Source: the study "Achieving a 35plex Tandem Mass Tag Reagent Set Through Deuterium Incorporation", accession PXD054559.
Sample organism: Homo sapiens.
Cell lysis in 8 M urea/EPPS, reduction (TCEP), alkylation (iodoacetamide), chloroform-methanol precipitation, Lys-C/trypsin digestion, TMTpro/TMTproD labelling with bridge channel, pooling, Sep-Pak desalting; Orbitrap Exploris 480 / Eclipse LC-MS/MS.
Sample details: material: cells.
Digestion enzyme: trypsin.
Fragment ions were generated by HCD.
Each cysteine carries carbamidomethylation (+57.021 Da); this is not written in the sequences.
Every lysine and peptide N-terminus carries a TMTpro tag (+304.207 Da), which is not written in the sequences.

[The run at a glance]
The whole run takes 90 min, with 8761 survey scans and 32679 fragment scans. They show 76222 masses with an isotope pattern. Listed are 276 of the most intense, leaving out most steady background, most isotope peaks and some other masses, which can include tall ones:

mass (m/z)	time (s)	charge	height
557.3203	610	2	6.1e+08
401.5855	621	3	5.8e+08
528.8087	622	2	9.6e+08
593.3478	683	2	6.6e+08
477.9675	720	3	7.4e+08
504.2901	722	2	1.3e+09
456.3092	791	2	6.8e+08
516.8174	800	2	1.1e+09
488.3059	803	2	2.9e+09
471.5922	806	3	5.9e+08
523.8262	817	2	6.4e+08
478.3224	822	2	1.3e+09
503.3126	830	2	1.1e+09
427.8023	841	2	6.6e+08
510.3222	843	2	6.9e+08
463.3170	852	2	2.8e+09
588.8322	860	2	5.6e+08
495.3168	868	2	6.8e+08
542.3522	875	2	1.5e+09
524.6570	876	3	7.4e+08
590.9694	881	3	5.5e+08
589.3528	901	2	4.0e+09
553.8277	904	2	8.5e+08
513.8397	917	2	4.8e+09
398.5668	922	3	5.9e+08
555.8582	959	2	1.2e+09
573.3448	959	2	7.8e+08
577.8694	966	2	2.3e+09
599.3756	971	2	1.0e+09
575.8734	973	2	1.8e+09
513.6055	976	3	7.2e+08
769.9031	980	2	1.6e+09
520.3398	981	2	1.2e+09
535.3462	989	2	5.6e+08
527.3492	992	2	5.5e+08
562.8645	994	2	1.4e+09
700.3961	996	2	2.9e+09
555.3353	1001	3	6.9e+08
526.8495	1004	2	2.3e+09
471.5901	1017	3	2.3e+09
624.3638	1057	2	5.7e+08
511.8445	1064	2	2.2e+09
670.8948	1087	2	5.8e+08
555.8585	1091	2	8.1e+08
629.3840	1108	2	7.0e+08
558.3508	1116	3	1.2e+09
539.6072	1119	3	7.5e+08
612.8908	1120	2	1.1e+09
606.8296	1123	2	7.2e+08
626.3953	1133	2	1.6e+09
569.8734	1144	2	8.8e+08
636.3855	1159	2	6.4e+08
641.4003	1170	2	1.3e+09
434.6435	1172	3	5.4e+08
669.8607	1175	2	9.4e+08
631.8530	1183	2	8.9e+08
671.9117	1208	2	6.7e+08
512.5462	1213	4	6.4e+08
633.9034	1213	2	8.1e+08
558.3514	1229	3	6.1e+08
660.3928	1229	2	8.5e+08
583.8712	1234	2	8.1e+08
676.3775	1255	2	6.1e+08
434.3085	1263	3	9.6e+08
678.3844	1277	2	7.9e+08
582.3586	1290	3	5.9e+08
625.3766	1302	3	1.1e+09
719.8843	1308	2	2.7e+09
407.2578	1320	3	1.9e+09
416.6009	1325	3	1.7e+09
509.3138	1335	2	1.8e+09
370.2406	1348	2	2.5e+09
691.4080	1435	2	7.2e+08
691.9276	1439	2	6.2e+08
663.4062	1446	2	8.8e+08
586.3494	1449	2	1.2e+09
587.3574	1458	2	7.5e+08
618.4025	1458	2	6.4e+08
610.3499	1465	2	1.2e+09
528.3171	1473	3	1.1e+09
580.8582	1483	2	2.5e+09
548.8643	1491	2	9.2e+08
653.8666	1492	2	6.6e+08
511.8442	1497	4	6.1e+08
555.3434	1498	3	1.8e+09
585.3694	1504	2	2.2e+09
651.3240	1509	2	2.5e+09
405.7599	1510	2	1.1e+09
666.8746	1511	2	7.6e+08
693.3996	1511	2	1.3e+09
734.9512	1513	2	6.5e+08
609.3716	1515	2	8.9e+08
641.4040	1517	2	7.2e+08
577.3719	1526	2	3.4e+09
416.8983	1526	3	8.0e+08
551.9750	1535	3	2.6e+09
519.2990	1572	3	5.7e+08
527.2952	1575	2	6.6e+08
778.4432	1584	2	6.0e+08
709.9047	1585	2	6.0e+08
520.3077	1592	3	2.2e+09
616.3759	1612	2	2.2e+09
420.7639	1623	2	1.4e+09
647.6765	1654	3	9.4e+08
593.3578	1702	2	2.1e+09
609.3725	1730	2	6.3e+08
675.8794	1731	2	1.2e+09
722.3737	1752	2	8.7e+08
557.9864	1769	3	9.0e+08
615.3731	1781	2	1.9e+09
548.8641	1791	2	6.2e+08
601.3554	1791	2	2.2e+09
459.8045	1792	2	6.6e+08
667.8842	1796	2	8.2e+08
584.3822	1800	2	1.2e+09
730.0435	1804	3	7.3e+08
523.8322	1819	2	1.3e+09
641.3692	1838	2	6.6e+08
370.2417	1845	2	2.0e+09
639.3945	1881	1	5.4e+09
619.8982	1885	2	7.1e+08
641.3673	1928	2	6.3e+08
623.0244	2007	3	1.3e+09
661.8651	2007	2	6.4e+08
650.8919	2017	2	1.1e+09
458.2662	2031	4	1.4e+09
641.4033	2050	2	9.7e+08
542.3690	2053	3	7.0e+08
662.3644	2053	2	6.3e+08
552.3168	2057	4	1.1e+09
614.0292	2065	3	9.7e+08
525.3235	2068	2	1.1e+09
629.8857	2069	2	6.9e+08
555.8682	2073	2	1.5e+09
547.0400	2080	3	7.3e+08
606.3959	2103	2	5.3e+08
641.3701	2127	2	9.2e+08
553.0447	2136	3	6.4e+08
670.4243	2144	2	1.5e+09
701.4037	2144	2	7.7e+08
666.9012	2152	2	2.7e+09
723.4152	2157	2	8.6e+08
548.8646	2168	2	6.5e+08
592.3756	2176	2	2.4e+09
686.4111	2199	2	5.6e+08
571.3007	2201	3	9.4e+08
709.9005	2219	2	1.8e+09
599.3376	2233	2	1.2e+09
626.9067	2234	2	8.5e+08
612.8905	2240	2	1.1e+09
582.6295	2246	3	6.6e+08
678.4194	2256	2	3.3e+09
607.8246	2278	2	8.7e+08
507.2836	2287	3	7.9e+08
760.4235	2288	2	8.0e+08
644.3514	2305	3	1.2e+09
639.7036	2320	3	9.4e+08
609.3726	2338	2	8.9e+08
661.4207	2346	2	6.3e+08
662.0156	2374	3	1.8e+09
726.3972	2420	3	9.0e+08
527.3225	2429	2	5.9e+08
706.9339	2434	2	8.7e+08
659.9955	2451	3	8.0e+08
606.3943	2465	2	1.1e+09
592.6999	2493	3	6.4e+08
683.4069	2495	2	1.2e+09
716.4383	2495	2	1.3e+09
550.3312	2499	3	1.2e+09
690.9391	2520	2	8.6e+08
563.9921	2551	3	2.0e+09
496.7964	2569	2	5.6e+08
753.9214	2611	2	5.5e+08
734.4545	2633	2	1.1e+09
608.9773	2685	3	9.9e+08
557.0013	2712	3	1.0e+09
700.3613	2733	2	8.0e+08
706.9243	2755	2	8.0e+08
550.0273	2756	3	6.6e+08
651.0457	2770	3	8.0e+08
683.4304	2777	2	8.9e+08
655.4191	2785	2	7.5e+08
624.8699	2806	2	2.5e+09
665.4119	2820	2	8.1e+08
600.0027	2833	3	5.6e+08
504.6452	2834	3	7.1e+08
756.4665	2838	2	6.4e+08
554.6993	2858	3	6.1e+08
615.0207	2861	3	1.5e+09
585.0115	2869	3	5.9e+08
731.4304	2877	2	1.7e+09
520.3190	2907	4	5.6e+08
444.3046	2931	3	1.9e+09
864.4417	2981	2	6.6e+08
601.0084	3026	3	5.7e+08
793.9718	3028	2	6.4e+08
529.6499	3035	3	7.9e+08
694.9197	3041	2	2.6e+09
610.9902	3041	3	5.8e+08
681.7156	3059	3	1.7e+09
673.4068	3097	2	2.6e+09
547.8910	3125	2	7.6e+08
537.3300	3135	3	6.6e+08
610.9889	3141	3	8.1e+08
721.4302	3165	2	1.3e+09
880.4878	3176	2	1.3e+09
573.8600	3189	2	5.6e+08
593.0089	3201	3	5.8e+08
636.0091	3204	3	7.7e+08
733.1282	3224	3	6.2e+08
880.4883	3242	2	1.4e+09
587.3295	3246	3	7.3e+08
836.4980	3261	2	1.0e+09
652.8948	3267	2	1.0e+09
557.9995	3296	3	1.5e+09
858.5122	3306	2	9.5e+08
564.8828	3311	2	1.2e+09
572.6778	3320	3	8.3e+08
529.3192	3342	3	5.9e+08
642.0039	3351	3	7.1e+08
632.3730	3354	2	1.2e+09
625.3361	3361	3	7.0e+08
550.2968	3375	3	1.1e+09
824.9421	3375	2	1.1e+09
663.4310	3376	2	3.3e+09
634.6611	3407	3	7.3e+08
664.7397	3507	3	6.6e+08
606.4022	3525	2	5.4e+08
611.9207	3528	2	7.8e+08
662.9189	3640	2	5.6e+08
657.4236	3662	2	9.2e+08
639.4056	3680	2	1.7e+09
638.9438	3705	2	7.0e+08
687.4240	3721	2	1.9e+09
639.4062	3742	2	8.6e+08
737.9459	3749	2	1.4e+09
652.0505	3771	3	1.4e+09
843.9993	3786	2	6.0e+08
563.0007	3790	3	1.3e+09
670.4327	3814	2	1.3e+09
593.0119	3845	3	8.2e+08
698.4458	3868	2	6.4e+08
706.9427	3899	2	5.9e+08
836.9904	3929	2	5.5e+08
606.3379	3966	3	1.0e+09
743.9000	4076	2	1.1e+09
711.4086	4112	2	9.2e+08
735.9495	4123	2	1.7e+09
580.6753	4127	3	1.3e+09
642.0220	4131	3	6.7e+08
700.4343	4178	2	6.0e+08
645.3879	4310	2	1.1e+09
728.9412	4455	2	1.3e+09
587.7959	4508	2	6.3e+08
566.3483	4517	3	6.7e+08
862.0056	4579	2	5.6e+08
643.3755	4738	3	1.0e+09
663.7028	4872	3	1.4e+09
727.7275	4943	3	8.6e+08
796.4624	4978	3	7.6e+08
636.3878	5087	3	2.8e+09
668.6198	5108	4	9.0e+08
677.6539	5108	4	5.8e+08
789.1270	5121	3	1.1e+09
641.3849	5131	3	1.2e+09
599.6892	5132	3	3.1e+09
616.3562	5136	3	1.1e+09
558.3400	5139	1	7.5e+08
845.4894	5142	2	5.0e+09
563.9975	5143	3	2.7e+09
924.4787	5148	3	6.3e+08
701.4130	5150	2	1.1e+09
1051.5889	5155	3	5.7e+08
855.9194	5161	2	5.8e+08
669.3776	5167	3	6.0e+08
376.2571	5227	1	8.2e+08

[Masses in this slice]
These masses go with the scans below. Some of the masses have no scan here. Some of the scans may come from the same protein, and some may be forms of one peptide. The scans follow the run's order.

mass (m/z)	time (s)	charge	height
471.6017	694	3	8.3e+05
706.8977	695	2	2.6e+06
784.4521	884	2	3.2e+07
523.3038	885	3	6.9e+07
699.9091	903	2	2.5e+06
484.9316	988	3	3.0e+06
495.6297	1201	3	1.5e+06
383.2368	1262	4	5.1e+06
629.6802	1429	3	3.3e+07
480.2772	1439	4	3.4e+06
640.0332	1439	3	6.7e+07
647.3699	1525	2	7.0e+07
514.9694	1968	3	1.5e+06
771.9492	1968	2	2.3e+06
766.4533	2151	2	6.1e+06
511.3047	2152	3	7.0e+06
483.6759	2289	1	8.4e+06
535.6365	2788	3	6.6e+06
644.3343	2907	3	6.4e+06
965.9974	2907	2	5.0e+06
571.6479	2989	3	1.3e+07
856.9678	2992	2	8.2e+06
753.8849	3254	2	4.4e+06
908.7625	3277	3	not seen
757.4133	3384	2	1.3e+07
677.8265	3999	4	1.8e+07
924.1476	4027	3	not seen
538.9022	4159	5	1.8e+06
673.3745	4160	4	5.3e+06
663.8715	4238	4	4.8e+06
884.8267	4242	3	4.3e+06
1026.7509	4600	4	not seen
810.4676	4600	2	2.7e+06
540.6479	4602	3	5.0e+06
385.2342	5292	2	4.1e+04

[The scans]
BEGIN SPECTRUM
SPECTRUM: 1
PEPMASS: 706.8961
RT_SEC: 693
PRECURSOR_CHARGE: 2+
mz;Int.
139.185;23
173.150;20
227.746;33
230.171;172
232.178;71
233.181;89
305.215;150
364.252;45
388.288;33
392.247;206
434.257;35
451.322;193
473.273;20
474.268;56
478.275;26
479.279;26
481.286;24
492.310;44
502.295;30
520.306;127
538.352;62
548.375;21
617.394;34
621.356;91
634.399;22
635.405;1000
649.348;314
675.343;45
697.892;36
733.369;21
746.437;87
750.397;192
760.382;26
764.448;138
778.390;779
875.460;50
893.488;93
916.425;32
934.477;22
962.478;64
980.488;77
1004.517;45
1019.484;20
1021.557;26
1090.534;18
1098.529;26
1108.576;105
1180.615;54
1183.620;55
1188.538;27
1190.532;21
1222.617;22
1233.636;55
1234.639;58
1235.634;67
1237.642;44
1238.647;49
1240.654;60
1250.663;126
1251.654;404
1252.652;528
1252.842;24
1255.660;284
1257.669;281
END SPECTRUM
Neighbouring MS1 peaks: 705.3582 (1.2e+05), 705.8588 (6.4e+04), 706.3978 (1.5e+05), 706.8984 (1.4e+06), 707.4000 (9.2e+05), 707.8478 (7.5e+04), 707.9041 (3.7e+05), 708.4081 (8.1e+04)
Rank 1: SQEEPSK (confidence 99%)
Protein: Integrator complex subunit 10 (INTS10, Q9NVR2)
Explained peaks:
305.215	cleaved tag
364.252	a1
392.247	b1
451.322	y1
492.310	a2
502.295	b2-H2O
520.306	b2
538.352	y2
617.394	y3-H2O
621.356	a3
635.405	y3
649.348	b3
697.892	p-H2O++
746.437	y4-H2O
750.397	a4
760.382	b4-H2O
764.448	y4
778.390	b4
893.488	y5
934.477	a6
962.478	b6
1004.517	y6-NH3
1021.557	y6

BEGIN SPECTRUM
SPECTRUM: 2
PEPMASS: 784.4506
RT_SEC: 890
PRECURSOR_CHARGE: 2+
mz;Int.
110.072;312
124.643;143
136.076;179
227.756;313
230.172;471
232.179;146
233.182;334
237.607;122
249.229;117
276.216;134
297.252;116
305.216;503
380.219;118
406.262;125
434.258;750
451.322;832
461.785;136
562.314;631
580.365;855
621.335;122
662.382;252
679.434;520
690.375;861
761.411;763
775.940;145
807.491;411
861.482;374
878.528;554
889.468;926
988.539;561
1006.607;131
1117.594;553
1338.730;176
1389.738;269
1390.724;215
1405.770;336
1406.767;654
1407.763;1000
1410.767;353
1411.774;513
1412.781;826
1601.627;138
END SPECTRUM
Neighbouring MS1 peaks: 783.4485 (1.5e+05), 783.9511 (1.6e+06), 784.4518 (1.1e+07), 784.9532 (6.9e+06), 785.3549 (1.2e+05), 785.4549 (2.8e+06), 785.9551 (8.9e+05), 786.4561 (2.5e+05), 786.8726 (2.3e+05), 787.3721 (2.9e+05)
Rank 1: EQQAQVEK (confidence 99%)
Protein: Splicing factor 3B subunit 2 (SF3B2, Q13435)
Explained peaks:
305.216	cleaved tag
406.262	a1
434.258	b1
451.322	y1
562.314	b2
580.365	y2
662.382	a3
679.434	y3
690.375	b3
761.411	b4
775.940	p-NH3++
807.491	y4
861.482	a5
878.528	y5
889.468	b5
988.539	b6
1117.594	b7

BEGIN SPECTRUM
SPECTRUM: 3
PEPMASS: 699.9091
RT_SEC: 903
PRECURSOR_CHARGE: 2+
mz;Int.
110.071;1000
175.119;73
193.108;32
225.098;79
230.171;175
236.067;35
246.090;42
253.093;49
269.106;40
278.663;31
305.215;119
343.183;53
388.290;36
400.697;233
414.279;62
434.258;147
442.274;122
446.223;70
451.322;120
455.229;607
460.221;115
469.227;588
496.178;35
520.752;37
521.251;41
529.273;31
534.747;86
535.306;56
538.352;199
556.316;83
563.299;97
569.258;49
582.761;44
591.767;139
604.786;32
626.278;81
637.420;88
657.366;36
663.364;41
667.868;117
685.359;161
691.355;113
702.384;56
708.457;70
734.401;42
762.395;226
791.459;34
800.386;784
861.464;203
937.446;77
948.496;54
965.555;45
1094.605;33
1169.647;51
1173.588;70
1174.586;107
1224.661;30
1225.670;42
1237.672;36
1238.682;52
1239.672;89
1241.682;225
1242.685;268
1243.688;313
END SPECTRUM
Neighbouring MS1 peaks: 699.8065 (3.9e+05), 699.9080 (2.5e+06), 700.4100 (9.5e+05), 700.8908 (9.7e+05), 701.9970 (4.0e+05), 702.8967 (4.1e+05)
Rank 1: EEQAVSK (confidence 99%)
Protein: Ankyrin-2 (ANK2, Q01484) (or a close relative)
Explained peaks:
305.215	cleaved tag
434.258	b1
451.322	y1
535.306	a2
538.352	y2
563.299	b2
637.420	y3
663.364	a3
691.355	b3
708.457	y4
734.401	a4
762.395	b4
861.464	b5
948.496	b6
965.555	y6

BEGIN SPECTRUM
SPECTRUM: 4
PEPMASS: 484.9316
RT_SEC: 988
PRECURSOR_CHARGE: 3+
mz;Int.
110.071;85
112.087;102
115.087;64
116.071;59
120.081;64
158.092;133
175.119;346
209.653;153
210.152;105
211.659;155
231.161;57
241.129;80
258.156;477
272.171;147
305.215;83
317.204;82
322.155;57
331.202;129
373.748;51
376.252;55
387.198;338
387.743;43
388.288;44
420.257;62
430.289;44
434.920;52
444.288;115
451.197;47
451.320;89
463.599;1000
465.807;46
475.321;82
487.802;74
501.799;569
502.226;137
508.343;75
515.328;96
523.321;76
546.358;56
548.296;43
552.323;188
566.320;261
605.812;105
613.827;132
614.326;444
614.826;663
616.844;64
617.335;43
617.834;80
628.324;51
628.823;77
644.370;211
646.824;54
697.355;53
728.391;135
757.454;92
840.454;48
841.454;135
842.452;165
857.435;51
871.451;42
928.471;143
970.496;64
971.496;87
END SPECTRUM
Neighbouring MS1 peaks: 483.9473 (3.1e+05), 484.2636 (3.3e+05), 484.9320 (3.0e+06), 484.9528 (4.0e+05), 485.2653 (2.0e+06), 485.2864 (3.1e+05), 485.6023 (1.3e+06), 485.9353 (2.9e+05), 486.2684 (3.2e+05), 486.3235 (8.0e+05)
Rank 1: RAEILDEM(ox)R (confidence 99%)
Protein: 2'-5'-oligoadenylate synthase 3 (OAS3, Q9Y6K5)
Explained peaks:
112.087	imm(R-NH3)
158.092	y1-NH3
175.119	y1
231.161	b1++
258.156	y2-CH4SO
305.215	cleaved tag
322.155	y2
331.202	b3++
387.198	y3-CH4SO
387.743	b4++
444.288	b5++
451.197	y3
463.599	p-CH4SO+++
501.799	b6++
502.226	y4-CH4SO
515.328	b2-NH3
566.320	b7++
644.370	b3-NH3
728.391	y6-CH4SO
757.454	b4-NH3
857.435	y7-CH4SO
928.471	y8-CH4SO

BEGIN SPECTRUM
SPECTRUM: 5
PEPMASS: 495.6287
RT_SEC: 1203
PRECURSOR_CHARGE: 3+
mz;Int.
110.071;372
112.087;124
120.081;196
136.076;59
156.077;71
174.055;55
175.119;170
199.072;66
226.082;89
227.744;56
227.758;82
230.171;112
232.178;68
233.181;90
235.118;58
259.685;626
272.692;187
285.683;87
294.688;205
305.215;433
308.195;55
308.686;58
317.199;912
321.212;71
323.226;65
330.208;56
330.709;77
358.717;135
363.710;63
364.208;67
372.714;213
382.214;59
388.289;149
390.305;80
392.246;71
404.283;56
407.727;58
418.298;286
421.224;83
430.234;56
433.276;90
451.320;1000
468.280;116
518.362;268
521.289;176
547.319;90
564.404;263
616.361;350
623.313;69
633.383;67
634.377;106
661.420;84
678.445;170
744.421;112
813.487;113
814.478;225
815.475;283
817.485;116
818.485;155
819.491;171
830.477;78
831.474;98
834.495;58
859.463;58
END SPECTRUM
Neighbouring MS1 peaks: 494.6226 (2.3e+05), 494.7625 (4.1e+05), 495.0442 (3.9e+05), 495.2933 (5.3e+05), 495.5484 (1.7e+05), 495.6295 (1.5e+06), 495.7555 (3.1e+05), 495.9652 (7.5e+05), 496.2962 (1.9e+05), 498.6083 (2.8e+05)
Rank 1: no confident match

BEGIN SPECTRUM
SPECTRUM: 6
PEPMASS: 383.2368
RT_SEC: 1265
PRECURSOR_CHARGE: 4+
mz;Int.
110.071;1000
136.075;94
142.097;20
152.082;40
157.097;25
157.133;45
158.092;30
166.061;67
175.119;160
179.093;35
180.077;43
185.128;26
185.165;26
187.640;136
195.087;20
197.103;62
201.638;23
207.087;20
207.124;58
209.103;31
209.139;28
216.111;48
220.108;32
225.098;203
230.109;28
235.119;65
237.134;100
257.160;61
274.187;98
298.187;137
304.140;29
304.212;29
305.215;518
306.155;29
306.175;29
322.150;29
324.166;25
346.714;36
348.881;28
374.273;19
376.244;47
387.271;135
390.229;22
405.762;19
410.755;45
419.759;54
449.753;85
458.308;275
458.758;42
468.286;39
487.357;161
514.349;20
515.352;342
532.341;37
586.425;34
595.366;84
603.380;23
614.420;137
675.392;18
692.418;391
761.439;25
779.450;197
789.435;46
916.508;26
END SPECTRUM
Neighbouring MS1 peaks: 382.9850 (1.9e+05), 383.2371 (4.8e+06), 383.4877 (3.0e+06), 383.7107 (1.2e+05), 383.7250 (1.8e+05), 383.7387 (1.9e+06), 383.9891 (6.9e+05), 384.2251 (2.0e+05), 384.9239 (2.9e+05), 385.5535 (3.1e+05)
Rank 1: PLVHSPHAIVR (confidence 90%)
Explained peaks:
110.071	imm(H)
157.133	int. AI-CO
158.092	y1-NH3
175.119	y1
185.128	int. AI
197.103	int. HS-CO
207.087	int. HS-H2O
207.124	int. PH-CO
209.103	int. HA
209.139	int. VH-CO
225.098	int. HS
235.119	int. PH
237.134	int. VH
257.160	y2-NH3
274.187	y2
298.187	y5++
304.140	int. HSP-H2O
305.215	cleaved tag
306.155	int. PHA
306.175	y8+++
322.150	int. HSP
324.166	int. VHS
346.714	y6++
374.273	a1
376.244	b4++
387.271	y3
390.229	y7++
410.755	b5-H2O++
419.759	b5++
449.753	y8-H2O++
458.308	y4
458.758	y8++
468.286	b6++
487.357	a2
515.352	b2
586.425	a3
595.366	y5
614.420	b3
675.392	y6-NH3
692.418	y6
761.439	y7-H2O
779.450	y7
916.508	y8

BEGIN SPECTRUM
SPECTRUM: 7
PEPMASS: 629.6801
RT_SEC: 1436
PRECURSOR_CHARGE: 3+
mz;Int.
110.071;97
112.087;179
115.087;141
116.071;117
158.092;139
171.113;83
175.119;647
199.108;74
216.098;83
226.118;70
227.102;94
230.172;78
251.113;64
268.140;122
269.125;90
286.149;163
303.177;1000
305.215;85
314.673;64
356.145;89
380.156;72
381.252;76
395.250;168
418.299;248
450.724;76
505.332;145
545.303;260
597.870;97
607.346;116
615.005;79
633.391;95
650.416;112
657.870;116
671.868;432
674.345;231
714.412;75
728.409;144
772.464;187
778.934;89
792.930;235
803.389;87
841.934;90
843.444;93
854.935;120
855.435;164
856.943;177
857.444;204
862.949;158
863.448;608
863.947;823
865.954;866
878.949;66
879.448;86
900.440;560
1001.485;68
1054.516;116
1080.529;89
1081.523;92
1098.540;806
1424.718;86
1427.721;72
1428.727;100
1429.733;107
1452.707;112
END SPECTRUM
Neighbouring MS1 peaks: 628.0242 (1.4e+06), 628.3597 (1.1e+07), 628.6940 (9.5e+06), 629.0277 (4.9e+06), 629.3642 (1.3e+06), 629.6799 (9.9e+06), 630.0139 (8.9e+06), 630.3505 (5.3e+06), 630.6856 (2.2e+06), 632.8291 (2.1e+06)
Rank 1: LSQRPTPEELEQR (confidence 99%)
Protein: Phosphatase and actin regulator 4 (PHACTR4, Q8IZ21)
Explained peaks:
112.087	imm(R-NH3)
158.092	y1-NH3
171.113	int. PT-CO
175.119	y1
199.108	int. PT
216.098	int. SQ
227.102	int. PE
286.149	y2-NH3
303.177	y2
305.215	cleaved tag
356.145	int. PEE
395.250	b4++
418.299	b1
450.724	y7++
505.332	b2
545.303	y4
607.346	b8++
633.391	b3
671.868	b9++
674.345	y5
728.409	b10++
772.464	b4-NH3
792.930	b11++
803.389	y6
900.440	y7
1001.485	y8
1080.529	y9-H2O
1081.523	y9-NH3
1098.540	y9
1452.707	y12-NH3

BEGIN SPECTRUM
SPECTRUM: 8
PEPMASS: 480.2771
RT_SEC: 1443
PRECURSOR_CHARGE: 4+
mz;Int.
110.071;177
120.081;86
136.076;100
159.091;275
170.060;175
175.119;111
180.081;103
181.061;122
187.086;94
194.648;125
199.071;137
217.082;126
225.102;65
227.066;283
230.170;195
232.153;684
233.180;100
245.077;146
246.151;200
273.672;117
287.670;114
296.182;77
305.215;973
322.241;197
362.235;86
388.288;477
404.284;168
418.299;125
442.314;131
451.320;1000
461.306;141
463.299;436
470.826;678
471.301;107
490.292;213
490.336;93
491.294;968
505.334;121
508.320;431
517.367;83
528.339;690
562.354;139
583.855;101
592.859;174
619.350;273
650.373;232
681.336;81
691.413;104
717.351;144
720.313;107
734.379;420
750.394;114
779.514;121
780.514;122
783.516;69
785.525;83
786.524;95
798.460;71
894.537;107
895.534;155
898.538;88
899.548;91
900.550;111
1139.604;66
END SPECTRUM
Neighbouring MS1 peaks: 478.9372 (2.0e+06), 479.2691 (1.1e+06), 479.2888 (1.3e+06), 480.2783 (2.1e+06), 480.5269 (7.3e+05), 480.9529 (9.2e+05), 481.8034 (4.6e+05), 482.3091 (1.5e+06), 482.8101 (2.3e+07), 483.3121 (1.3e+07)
Rank 1: WQDEDGKK (confidence 99%)
Protein: Large ribosomal subunit protein uL3 (RPL3, P39023)
Explained peaks:
159.091	imm(W)
217.082	int. DE-CO
227.066	int. DE-H2O
245.077	int. DE
305.215	cleaved tag
442.314	y2++
451.320	y1
463.299	a1
470.826	y3++
491.294	b1
528.339	y4++
583.855	y5-H2O++
592.859	y5++
619.350	b2
650.373	y6++
717.351	b3-NH3
734.379	b3

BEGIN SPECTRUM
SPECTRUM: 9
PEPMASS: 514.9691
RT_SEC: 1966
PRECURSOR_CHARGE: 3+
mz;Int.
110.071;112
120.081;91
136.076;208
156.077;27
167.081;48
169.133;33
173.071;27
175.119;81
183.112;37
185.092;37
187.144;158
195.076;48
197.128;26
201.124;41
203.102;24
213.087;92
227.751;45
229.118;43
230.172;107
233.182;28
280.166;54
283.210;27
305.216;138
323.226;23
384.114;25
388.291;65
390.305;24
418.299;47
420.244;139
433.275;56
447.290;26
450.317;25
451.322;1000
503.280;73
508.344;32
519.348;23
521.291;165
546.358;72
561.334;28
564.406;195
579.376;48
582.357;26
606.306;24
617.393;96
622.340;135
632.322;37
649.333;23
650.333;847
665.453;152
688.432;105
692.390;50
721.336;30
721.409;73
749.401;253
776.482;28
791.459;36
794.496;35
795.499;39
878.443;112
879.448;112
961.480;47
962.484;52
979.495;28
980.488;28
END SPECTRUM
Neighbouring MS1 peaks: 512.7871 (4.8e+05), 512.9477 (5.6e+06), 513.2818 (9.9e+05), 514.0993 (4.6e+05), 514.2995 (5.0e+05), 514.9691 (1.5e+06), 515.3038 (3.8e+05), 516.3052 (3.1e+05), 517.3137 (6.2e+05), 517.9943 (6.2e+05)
Rank 1: DTEVETLK (confidence 99%)
Protein: Protein zwilch homolog (ZWILCH, Q9H900)
Explained peaks:
201.124	int. EV-CO
229.118	int. EV
305.216	cleaved tag
420.244	b1
447.290	y5++
451.322	y1
503.280	b2-H2O
521.291	b2
564.406	y2
622.340	a3
632.322	b3-H2O
650.333	b3
665.453	y3
721.409	a4
749.401	b4
776.482	y4-H2O
794.496	y4
878.443	b5
879.448	b5 isotope
961.480	b6-H2O
962.484	b6-H2O isotope
979.495	b6

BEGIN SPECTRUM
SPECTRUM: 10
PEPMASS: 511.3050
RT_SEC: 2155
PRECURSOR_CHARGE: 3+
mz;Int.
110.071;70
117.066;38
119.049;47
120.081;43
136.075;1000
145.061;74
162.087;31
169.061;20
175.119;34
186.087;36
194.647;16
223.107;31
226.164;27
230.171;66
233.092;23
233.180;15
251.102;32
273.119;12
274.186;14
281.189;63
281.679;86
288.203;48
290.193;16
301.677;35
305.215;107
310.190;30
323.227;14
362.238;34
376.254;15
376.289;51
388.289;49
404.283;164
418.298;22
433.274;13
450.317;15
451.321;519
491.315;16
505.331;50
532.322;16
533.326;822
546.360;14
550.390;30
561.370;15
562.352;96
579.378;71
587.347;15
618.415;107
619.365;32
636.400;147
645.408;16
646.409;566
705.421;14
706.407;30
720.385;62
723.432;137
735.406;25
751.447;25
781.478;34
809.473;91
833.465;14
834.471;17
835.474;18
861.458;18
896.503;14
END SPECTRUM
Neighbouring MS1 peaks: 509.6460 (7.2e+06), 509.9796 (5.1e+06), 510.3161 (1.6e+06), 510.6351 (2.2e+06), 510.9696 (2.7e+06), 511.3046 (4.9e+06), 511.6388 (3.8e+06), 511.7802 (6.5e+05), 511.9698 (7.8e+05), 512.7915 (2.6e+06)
Rank 1: VEIYSGQK (confidence 99%)
Protein: Protein zwilch homolog (ZWILCH, Q9H900)
Explained peaks:
117.066	int. SG-CO
136.075	imm(Y)
145.061	int. SG
186.087	int. GQ
223.107	int. YS-CO
226.164	y1++
233.092	int. YS-H2O
251.102	int. YS
273.119	int. SGQ
281.679	y2-NH3++
290.193	y2++
305.215	cleaved tag
310.190	y3-NH3++
376.289	a1
404.283	b1
451.321	y1
505.331	a2
533.326	b2
561.370	y2-H2O
562.352	y2-NH3
579.378	y2
618.415	a3
636.400	y3
646.409	b3
705.421	y4-H2O
706.407	y4-NH3
723.432	y4
781.478	a4
809.473	b4
896.503	b5

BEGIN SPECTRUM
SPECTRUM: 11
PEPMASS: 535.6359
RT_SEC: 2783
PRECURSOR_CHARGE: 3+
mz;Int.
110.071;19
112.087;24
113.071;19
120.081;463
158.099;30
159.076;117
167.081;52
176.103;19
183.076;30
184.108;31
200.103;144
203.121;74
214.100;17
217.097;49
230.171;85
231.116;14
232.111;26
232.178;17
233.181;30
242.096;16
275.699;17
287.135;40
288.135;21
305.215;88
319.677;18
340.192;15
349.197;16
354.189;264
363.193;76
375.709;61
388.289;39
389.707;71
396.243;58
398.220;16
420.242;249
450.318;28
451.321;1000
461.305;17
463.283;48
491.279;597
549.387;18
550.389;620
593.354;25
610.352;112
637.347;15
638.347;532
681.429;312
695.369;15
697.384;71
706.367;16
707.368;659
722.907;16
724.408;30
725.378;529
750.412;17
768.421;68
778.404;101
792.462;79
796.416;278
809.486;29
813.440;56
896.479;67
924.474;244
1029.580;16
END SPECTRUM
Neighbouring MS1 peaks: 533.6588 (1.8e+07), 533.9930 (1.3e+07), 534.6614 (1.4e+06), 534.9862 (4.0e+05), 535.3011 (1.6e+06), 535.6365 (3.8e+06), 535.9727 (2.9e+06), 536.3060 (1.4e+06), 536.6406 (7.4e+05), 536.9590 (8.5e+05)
Rank 1: DAFSAQMVK (confidence 99%)
Protein: Histone-lysine N-methyltransferase, H3 lysine-36 specific (NSD1, Q96L73)
Explained peaks:
120.081	imm(F)
159.076	int. SA
200.103	int. AQ
203.121	int. MV-CO
231.116	int. MV
275.699	y2++
287.135	int. SAQ
305.215	cleaved tag
420.242	b1
451.321	y1
463.283	a2
491.279	b2
550.389	y2
610.352	a3
638.347	b3
681.429	y3
697.384	a4
707.368	b4-H2O
725.378	b4
768.421	a5
778.404	b5-H2O
792.462	y4-NH3
796.416	b5
809.486	y4
896.479	a6
924.474	b6

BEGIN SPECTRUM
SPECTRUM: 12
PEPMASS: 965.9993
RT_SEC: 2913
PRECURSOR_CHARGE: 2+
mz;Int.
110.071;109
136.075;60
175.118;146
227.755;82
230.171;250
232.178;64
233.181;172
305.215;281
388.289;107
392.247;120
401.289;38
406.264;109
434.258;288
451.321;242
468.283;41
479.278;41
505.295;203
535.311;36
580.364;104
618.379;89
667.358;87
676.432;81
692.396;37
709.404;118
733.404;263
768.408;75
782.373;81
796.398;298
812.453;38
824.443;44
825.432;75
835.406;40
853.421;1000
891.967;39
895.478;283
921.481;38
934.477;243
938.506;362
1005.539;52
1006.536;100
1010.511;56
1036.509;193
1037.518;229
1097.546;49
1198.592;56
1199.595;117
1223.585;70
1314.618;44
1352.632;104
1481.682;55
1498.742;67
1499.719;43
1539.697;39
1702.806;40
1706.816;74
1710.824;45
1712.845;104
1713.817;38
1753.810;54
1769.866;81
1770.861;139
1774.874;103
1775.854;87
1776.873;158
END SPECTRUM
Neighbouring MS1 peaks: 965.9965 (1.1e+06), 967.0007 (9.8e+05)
Rank 1: EALDTSDWEEK (confidence 99%)
Protein: Adrenocortical dysplasia protein homolog (ACD, Q96AP0)
Explained peaks:
305.215	cleaved tag
406.264	a1
434.258	b1
451.321	y1
505.295	b2
580.364	y2
618.379	b3
709.404	y3
733.404	b4
895.478	y4
921.481	b6
1010.511	y5
1036.509	b7
1037.518	b7 isotope
1097.546	y6
1198.592	y7

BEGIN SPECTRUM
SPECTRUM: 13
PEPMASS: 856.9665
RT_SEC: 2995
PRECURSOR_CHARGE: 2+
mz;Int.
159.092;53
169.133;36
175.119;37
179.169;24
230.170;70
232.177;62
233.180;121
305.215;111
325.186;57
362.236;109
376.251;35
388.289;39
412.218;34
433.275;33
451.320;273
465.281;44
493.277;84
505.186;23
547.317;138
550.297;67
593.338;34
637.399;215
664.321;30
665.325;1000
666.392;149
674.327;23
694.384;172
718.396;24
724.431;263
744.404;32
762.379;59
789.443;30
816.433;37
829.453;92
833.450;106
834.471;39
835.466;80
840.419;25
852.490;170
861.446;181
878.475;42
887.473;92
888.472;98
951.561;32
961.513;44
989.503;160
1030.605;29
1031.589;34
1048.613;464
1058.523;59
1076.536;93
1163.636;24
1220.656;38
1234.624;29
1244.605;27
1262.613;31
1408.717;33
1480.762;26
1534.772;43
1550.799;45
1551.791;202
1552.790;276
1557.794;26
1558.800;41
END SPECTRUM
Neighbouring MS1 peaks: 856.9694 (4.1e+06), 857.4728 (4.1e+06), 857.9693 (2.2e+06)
Rank 1: GMGDPVQSWK (confidence 99%)
Protein: 2'-5'-oligoadenylate synthase 3 (OAS3, Q9Y6K5)
Explained peaks:
159.092	imm(W)
305.215	cleaved tag
325.186	int. PVQ
362.236	b1
412.218	int. PVQS
451.320	y1
465.281	a2
493.277	b2
550.297	b3
637.399	y2
665.325	b4
724.431	y3
762.379	b5
833.450	a6
835.466	y4-NH3
852.490	y4
861.446	b6
951.561	y5
961.513	a7
989.503	b7
1030.605	y6-H2O
1031.589	y6-NH3
1048.613	y6
1058.523	b8-H2O
1076.536	b8
1163.636	y7
1220.656	y8
1234.624	a9
1244.605	b9-H2O
1262.613	b9

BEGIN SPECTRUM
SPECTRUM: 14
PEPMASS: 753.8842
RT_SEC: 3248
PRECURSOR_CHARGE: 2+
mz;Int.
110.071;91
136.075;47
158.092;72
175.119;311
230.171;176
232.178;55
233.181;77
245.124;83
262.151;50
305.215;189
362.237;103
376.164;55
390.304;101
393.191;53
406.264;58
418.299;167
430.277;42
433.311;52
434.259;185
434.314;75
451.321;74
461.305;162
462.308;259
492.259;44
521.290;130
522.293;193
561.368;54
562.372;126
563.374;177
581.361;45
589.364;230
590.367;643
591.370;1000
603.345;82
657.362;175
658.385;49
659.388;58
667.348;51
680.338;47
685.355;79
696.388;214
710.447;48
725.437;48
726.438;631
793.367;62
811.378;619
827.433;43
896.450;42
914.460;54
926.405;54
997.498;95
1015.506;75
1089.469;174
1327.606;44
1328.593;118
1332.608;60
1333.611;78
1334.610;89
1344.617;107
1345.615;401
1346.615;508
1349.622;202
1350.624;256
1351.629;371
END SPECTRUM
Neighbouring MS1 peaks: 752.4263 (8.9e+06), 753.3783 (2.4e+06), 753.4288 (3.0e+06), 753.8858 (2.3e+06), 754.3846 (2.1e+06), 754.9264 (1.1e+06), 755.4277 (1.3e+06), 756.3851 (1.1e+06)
Rank 1: IYDMSTVMSR (confidence 99%)
Protein: Splicing factor 3B subunit 2 (SF3B2, Q13435)
Explained peaks:
136.075	imm(Y)
158.092	y1-NH3
175.119	y1
245.124	y2-NH3
262.151	y2
305.215	cleaved tag
376.164	y3-NH3
390.304	a1
393.191	y3
418.299	b1
492.259	y4
581.361	b2
680.338	y6
696.388	b3
793.367	y7-H2O
811.378	y7
827.433	b4
896.450	b5-H2O
914.460	b5
926.405	y8
997.498	b6-H2O
1015.506	b6
1089.469	y9

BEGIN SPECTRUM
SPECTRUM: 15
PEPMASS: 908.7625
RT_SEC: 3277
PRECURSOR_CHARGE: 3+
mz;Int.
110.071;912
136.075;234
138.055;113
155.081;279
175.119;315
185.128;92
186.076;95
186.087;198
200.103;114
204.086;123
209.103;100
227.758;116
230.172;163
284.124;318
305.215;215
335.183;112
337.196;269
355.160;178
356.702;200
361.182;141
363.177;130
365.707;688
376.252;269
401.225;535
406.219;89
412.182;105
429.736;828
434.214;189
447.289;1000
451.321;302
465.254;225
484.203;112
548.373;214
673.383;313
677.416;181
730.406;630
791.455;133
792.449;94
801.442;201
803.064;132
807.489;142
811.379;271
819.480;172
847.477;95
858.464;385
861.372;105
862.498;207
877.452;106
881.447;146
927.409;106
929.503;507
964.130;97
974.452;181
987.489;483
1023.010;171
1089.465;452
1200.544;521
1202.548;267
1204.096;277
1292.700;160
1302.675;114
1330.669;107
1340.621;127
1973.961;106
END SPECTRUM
Rank 1: TATVGGAMM(ox)GSTHIYDMSTVMSR (confidence 45%) / TATVGGAM(ox)MGSTHIYDMSTVMSR (confidence 40%)
These differ only in where the modification sits.
Protein: Splicing factor 3B subunit 2 (SF3B2, Q13435)
Explained peaks (top candidate):
110.071	imm(H)
136.075	imm(Y)
175.119	y1
305.215	cleaved tag
677.416	b4
791.455	b6
811.379	y7
862.498	b7
1089.465	y9
1202.548	y10

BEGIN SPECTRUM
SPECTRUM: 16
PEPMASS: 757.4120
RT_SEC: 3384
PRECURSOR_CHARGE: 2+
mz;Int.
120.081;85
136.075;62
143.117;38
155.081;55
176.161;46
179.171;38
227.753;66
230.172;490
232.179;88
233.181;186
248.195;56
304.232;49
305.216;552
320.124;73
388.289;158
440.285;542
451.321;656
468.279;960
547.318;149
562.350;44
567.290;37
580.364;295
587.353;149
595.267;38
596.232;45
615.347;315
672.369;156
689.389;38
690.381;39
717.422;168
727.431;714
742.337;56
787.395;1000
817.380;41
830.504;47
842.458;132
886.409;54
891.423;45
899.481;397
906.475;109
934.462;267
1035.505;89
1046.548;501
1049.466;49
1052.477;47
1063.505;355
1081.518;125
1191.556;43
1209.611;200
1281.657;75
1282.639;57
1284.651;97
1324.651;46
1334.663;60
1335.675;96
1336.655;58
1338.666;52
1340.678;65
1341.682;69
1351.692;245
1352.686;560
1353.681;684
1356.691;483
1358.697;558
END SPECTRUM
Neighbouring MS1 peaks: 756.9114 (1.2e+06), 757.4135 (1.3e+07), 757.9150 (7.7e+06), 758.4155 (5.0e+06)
Rank 1: YFGDFEK (confidence 99%)
Protein: DNA polymerase beta (POLB, P06746)
Explained peaks:
120.081	imm(F)
136.075	imm(Y)
305.216	cleaved tag
320.124	int. FGD
440.285	a1
451.321	y1
468.279	b1
562.350	y2-H2O
580.364	y2
587.353	a2
615.347	b2
672.369	b3
727.431	y3
787.395	b4
842.458	y4
899.481	y5
906.475	a5
934.462	b5
1035.505	a6
1046.548	y6
1063.505	b6

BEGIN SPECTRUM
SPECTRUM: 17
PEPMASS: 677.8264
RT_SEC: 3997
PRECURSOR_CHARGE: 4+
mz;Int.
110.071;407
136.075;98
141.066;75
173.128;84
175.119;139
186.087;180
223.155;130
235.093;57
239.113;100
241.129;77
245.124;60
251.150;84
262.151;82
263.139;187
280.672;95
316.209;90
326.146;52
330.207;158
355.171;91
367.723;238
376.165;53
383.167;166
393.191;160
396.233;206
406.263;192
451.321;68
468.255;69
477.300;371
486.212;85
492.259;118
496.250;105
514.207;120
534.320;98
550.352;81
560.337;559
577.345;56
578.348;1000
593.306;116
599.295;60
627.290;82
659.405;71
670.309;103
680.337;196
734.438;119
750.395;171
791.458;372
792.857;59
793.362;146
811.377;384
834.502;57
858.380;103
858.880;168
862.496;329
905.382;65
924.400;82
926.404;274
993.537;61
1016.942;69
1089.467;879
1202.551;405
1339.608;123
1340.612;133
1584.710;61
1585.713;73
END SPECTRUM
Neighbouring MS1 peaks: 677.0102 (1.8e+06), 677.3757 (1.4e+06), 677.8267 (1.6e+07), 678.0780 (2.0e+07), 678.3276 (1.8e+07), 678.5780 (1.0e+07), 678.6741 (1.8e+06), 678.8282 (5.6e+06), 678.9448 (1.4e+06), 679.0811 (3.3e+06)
Relative to scan 14, this peptide measures about 1201.52 Da heavier. The peaks in common include scan 14's y1, y2, y3, y4, y6, y7, y8 and y9.
Rank 1: TATVGGAMMGSTHIYDMSTVMSR (confidence 99%)
Protein: Splicing factor 3B subunit 2 (SF3B2, Q13435)
Explained peaks:
110.071	imm(H)
136.075	imm(Y)
175.119	y1
186.087	int. GGA
223.155	int. HI-CO
239.113	int. TH
245.124	y2-NH3
251.150	int. HI
262.151	y2
326.146	int. STH
376.165	y3-NH3
383.167	int. GSTH
393.191	y3
406.263	b1
477.300	b2
492.259	y4
550.352	a3
560.337	b3-H2O
578.348	b3
593.306	y5
659.405	b4-H2O
670.309	y11++
680.337	y6
734.438	b5
791.458	b6
792.857	y14++
793.362	y7-H2O
811.377	y7
834.502	a7
858.380	y15++
858.880	y15++ isotope
862.496	b7
926.404	y8
993.537	b8
1089.467	y9
1202.551	y10
1339.608	y11
1340.612	y11 isotope
1584.710	y14
1585.713	y14 isotope

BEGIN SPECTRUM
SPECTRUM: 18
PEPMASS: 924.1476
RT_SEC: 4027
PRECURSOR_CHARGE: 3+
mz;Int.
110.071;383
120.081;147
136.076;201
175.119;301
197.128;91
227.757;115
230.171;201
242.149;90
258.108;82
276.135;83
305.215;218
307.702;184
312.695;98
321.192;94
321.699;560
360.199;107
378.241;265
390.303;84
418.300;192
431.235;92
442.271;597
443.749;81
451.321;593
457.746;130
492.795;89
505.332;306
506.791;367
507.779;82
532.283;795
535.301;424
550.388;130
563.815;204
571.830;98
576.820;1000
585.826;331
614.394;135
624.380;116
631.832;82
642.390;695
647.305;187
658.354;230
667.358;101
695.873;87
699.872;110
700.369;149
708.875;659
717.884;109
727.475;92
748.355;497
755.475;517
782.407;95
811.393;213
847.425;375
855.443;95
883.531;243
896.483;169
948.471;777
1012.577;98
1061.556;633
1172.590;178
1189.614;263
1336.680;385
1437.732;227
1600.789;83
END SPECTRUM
Rank 1: LSHLQEGTYTFQLTVTDTAGQR (confidence 99%)
Protein: Low-density lipoprotein receptor-related protein 11 (LRP11, Q86VZ4)
Explained peaks:
110.071	imm(H)
120.081	imm(F)
136.076	imm(Y)
175.119	y1
242.149	int. LQ
258.108	int. QE
276.135	int. FQ
305.215	cleaved tag
312.695	b3-H2O++
321.699	b3++
360.199	y3
378.241	b4++
390.303	a1
418.300	b1
431.235	y4
442.271	b5++
505.332	b2
506.791	b6++
532.283	y5
535.301	b7++
576.820	b8-H2O++
585.826	b8++
614.394	a3
624.380	b3-H2O
642.390	b3
647.305	y6
658.354	b9-H2O++
667.358	b9++
708.875	b10-H2O++
717.884	b10++
727.475	a4
748.355	y7
755.475	b4
782.407	b11-H2O++
847.425	y8
855.443	b12++
883.531	b5
948.471	y9
1012.577	b6
1061.556	y10
1172.590	y11-NH3
1189.614	y11
1336.680	y12
1437.732	y13
1600.789	y14

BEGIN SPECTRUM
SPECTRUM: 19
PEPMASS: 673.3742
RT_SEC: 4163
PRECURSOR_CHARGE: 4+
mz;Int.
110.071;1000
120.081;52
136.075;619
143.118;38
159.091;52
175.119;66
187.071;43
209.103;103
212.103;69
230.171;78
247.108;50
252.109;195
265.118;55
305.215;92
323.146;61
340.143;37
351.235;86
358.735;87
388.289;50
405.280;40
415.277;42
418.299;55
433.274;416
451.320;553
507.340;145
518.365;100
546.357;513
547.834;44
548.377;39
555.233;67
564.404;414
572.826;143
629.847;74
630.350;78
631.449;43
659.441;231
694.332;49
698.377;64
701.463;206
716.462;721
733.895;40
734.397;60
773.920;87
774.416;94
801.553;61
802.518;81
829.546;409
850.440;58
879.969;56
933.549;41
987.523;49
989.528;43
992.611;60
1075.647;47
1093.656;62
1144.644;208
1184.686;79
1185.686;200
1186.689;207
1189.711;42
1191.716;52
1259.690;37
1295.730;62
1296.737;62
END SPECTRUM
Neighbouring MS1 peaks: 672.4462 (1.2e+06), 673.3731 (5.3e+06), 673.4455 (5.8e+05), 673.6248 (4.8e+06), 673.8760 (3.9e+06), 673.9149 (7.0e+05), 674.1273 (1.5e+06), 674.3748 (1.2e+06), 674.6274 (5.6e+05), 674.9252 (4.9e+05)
Rank 1: QLIGLYTMAHNPNMTHLK (confidence 99%)
Protein: Protein zwilch homolog (ZWILCH, Q9H900)
Explained peaks:
110.071	imm(H)
136.075	imm(Y)
209.103	int. AH
212.103	int. NP
247.108	int. YT-H2O
252.109	int. HN
265.118	int. YT
305.215	cleaved tag
323.146	int. AHN
340.143	int. MAH
351.235	y3++
405.280	a1
433.274	b1
451.320	y1
518.365	a2
546.357	b2
564.404	y2
572.826	y7++
629.847	y8++
630.350	y8++ isotope
631.449	a3
659.441	b3
694.332	int. PNMTHL
698.377	y9++
701.463	y3
716.462	b4
733.895	y10++
734.397	y10++ isotope
773.920	b11++
774.416	b11++ isotope
801.553	a5
802.518	y4
829.546	b5
933.549	y5
992.611	b6
1075.647	b7-H2O
1093.656	b7
1144.644	y7
1295.730	b9
1296.737	b9 isotope

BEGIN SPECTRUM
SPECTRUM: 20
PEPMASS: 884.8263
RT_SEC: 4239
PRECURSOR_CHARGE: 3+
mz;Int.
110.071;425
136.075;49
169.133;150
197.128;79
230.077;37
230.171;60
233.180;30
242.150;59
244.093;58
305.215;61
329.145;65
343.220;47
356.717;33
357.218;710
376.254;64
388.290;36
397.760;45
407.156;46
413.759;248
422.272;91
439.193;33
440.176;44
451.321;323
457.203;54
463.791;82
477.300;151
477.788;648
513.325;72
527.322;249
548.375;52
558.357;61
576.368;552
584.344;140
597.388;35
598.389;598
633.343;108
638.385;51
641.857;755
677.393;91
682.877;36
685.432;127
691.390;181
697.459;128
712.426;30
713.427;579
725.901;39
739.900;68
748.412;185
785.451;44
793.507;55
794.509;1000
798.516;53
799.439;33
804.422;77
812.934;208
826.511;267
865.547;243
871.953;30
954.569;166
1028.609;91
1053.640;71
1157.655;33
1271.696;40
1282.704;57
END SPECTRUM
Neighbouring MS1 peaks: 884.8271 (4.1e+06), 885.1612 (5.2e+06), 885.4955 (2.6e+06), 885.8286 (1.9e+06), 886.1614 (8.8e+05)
Rank 1: ATVHIQVNDVNEYAPVFK (confidence 99%)
Protein: Calsyntenin-1 (CLSTN1, O94985)
Explained peaks:
110.071	imm(H)
136.075	imm(Y)
169.133	int. PV-CO
197.128	int. PV
230.077	int. ND
242.150	int. IQ
244.093	int. NE
305.215	cleaved tag
329.145	int. VND
357.218	b4++
376.254	b1
397.760	y4++
407.156	int. NEY
413.759	b5++
451.321	y1
457.203	int. QVND
477.300	b2
477.788	b6++
527.322	b7++
548.375	a3
558.357	b3-H2O
576.368	b3
584.344	b8++
598.389	y2
633.343	b9-NH3++
641.857	b9++
682.877	b10-NH3++
685.432	a4
691.390	b10++
697.459	y3
713.427	b4
739.900	b11-NH3++
748.412	b11++
794.509	y4
798.516	a5
804.422	b12-NH3++
812.934	b12++
826.511	b5
865.547	y5
954.569	b6
1028.609	y6
1053.640	b7
1157.655	y7
1271.696	y8
1282.704	b9

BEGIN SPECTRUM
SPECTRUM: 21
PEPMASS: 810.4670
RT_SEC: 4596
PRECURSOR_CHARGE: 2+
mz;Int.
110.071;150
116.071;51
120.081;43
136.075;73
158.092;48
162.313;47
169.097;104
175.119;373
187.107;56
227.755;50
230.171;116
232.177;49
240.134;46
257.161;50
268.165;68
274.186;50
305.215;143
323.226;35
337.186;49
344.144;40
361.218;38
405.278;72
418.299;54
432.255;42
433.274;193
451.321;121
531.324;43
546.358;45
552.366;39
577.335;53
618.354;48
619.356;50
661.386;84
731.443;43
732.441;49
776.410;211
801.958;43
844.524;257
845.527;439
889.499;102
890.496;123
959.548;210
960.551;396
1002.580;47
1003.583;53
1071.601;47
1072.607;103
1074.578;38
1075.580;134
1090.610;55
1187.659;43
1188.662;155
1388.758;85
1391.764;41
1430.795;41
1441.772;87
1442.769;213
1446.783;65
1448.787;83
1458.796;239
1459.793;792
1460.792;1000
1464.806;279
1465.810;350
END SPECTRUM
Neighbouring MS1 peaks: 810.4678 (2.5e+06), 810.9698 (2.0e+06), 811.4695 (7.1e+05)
Rank 1: QIDDILSVASVR (confidence 99%)
Protein: Aldo-keto reductase family 1 member A1 (AKR1A1, P14550)
Explained peaks:
158.092	y1-NH3
175.119	y1
257.161	y2-NH3
274.186	y2
305.215	cleaved tag
344.144	int. IDD
361.218	y3
405.278	a1
432.255	y4
433.274	b1
531.324	y5
546.358	b2
618.354	y6
661.386	b3
731.443	y7
776.410	b4
801.958	p-NH3++
844.524	y8
889.499	b5
959.548	y9
1002.580	b6
1003.583	b6 isotope
1071.601	b7-H2O
1074.578	y10
1187.659	y11
1188.662	b8

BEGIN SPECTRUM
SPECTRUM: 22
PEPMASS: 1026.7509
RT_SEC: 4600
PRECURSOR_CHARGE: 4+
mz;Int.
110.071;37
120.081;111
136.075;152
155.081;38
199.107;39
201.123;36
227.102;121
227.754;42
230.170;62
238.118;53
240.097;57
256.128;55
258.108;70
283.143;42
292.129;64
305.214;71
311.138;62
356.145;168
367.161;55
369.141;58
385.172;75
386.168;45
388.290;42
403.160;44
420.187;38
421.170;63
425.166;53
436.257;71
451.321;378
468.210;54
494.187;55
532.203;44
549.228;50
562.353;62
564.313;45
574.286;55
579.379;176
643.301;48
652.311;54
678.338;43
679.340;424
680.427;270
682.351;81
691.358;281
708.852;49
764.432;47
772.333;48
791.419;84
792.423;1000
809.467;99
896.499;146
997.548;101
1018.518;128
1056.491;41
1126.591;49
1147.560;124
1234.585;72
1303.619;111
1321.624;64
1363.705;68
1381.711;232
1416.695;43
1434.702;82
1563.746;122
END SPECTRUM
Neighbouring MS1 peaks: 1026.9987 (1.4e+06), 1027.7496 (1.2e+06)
Rank 1: MQDLPEESSLEYQQEYFVTTPGTETSETQK (confidence 99%)
Protein: Ankyrin-2 (ANK2, Q01484)
Explained peaks:
120.081	imm(F)
136.075	imm(Y)
155.081	int. PG
199.107	int. TP
201.123	int. SL
227.102	int. PE
238.118	int. TPG-H2O
240.097	int. QE-H2O
256.128	int. TPG
258.108	int. QE
283.143	int. YF-CO
292.129	int. YQ
305.214	cleaved tag
311.138	int. YF
356.145	int. PEE
385.172	int. PGTE
386.168	int. QQE
403.160	int. EYQ-H2O
420.187	int. YQQ
421.170	int. EYQ
436.257	b1
451.321	y1
549.228	int. EYQQ
562.353	y2-NH3
564.313	b2
579.379	y2
679.340	b3
680.427	y3
682.351	y10-H2O++
691.358	y10++
764.432	a4
792.423	b4
809.467	y4
896.499	y5
997.548	y6
1018.518	b6
1126.591	y7
1147.560	b7
1234.585	b8
1303.619	b9-H2O
1321.624	b9
1363.705	y10-H2O
1381.711	y10
1416.695	b10-H2O
1434.702	b10
1563.746	b11

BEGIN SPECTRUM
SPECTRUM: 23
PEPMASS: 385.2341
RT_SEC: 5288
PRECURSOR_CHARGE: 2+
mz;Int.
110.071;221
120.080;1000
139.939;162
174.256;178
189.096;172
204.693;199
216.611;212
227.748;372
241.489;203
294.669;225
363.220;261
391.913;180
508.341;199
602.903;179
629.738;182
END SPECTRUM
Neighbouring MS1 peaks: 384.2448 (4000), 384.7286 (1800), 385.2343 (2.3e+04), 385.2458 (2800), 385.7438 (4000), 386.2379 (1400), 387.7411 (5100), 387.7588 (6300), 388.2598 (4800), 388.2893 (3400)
Rank 1: none found

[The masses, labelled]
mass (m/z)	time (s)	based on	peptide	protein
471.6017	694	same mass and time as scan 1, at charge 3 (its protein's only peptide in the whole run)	SQEEPSK	INTS10 (rests on one peptide)
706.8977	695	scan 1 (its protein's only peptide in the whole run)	SQEEPSK	INTS10 (rests on one peptide)
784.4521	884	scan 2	EQQAQVEK	SF3B2
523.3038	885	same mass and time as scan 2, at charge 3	EQQAQVEK	SF3B2
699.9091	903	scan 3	EEQAVSK	ANK2 (or a close relative)
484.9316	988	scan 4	RAEILDEM(ox)R	OAS3
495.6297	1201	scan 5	unassigned	-
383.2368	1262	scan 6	PLVHSPHAIVR	-
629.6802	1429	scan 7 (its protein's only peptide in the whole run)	LSQRPTPEELEQR	PHACTR4 (rests on one peptide)
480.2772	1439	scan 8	WQDEDGKK	RPL3
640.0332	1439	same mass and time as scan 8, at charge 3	WQDEDGKK	RPL3
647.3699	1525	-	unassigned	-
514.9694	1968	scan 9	DTEVETLK	ZWILCH
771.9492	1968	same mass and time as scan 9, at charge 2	DTEVETLK	ZWILCH
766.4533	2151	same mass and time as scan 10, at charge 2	VEIYSGQK	ZWILCH
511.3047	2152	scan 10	VEIYSGQK	ZWILCH
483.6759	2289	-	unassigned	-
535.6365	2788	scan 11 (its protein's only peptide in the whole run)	DAFSAQMVK	NSD1 (rests on one peptide)
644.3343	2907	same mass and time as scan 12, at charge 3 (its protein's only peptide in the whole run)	EALDTSDWEEK	ACD (rests on one peptide)
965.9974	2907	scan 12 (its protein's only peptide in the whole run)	EALDTSDWEEK	ACD (rests on one peptide)
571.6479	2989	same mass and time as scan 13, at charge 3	GMGDPVQSWK	OAS3
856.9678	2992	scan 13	GMGDPVQSWK	OAS3
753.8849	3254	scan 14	IYDMSTVMSR	SF3B2
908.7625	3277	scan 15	TATVGGAMM(ox)GSTHIYDMSTVMSR (site uncertain)	SF3B2
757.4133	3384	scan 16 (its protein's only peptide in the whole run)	YFGDFEK	POLB (rests on one peptide)
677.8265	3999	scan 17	TATVGGAMMGSTHIYDMSTVMSR	SF3B2
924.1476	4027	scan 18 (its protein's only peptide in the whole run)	LSHLQEGTYTFQLTVTDTAGQR	LRP11 (rests on one peptide)
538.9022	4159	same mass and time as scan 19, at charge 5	QLIGLYTMAHNPNMTHLK	ZWILCH
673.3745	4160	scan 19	QLIGLYTMAHNPNMTHLK	ZWILCH
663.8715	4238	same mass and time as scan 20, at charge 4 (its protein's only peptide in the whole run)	ATVHIQVNDVNEYAPVFK	CLSTN1 (rests on one peptide)
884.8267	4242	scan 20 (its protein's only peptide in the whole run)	ATVHIQVNDVNEYAPVFK	CLSTN1 (rests on one peptide)
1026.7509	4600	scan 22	MQDLPEESSLEYQQEYFVTTPGTETSETQK	ANK2
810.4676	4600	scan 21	QIDDILSVASVR	AKR1A1
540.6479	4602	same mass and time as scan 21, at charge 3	QIDDILSVASVR	AKR1A1
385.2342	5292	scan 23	unassigned	-

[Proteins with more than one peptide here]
- Scans 2, 14, 15 and 17: 3 peptides of Splicing factor 3B subunit 2 (SF3B2, Q13435). These scans cover residues 792-814 and 850-857 of its 895 residues.
- Scans 3 and 22: 2 peptides of Ankyrin-2 (ANK2, Q01484). These scans cover residues 3695-3701 and 3757-3786 of its 3957 residues. 1 of the peptides could also come from a close relative.
- Scans 4 and 13: 2 peptides of 2'-5'-oligoadenylate synthase 3 (OAS3, Q9Y6K5). These scans cover residues 332-341 and 493-501 of its 1087 residues.
- Scans 9, 10 and 19: 3 peptides of Protein zwilch homolog (ZWILCH, Q9H900). These scans cover residues 108-125, 319-326 and 533-540 of its 591 residues.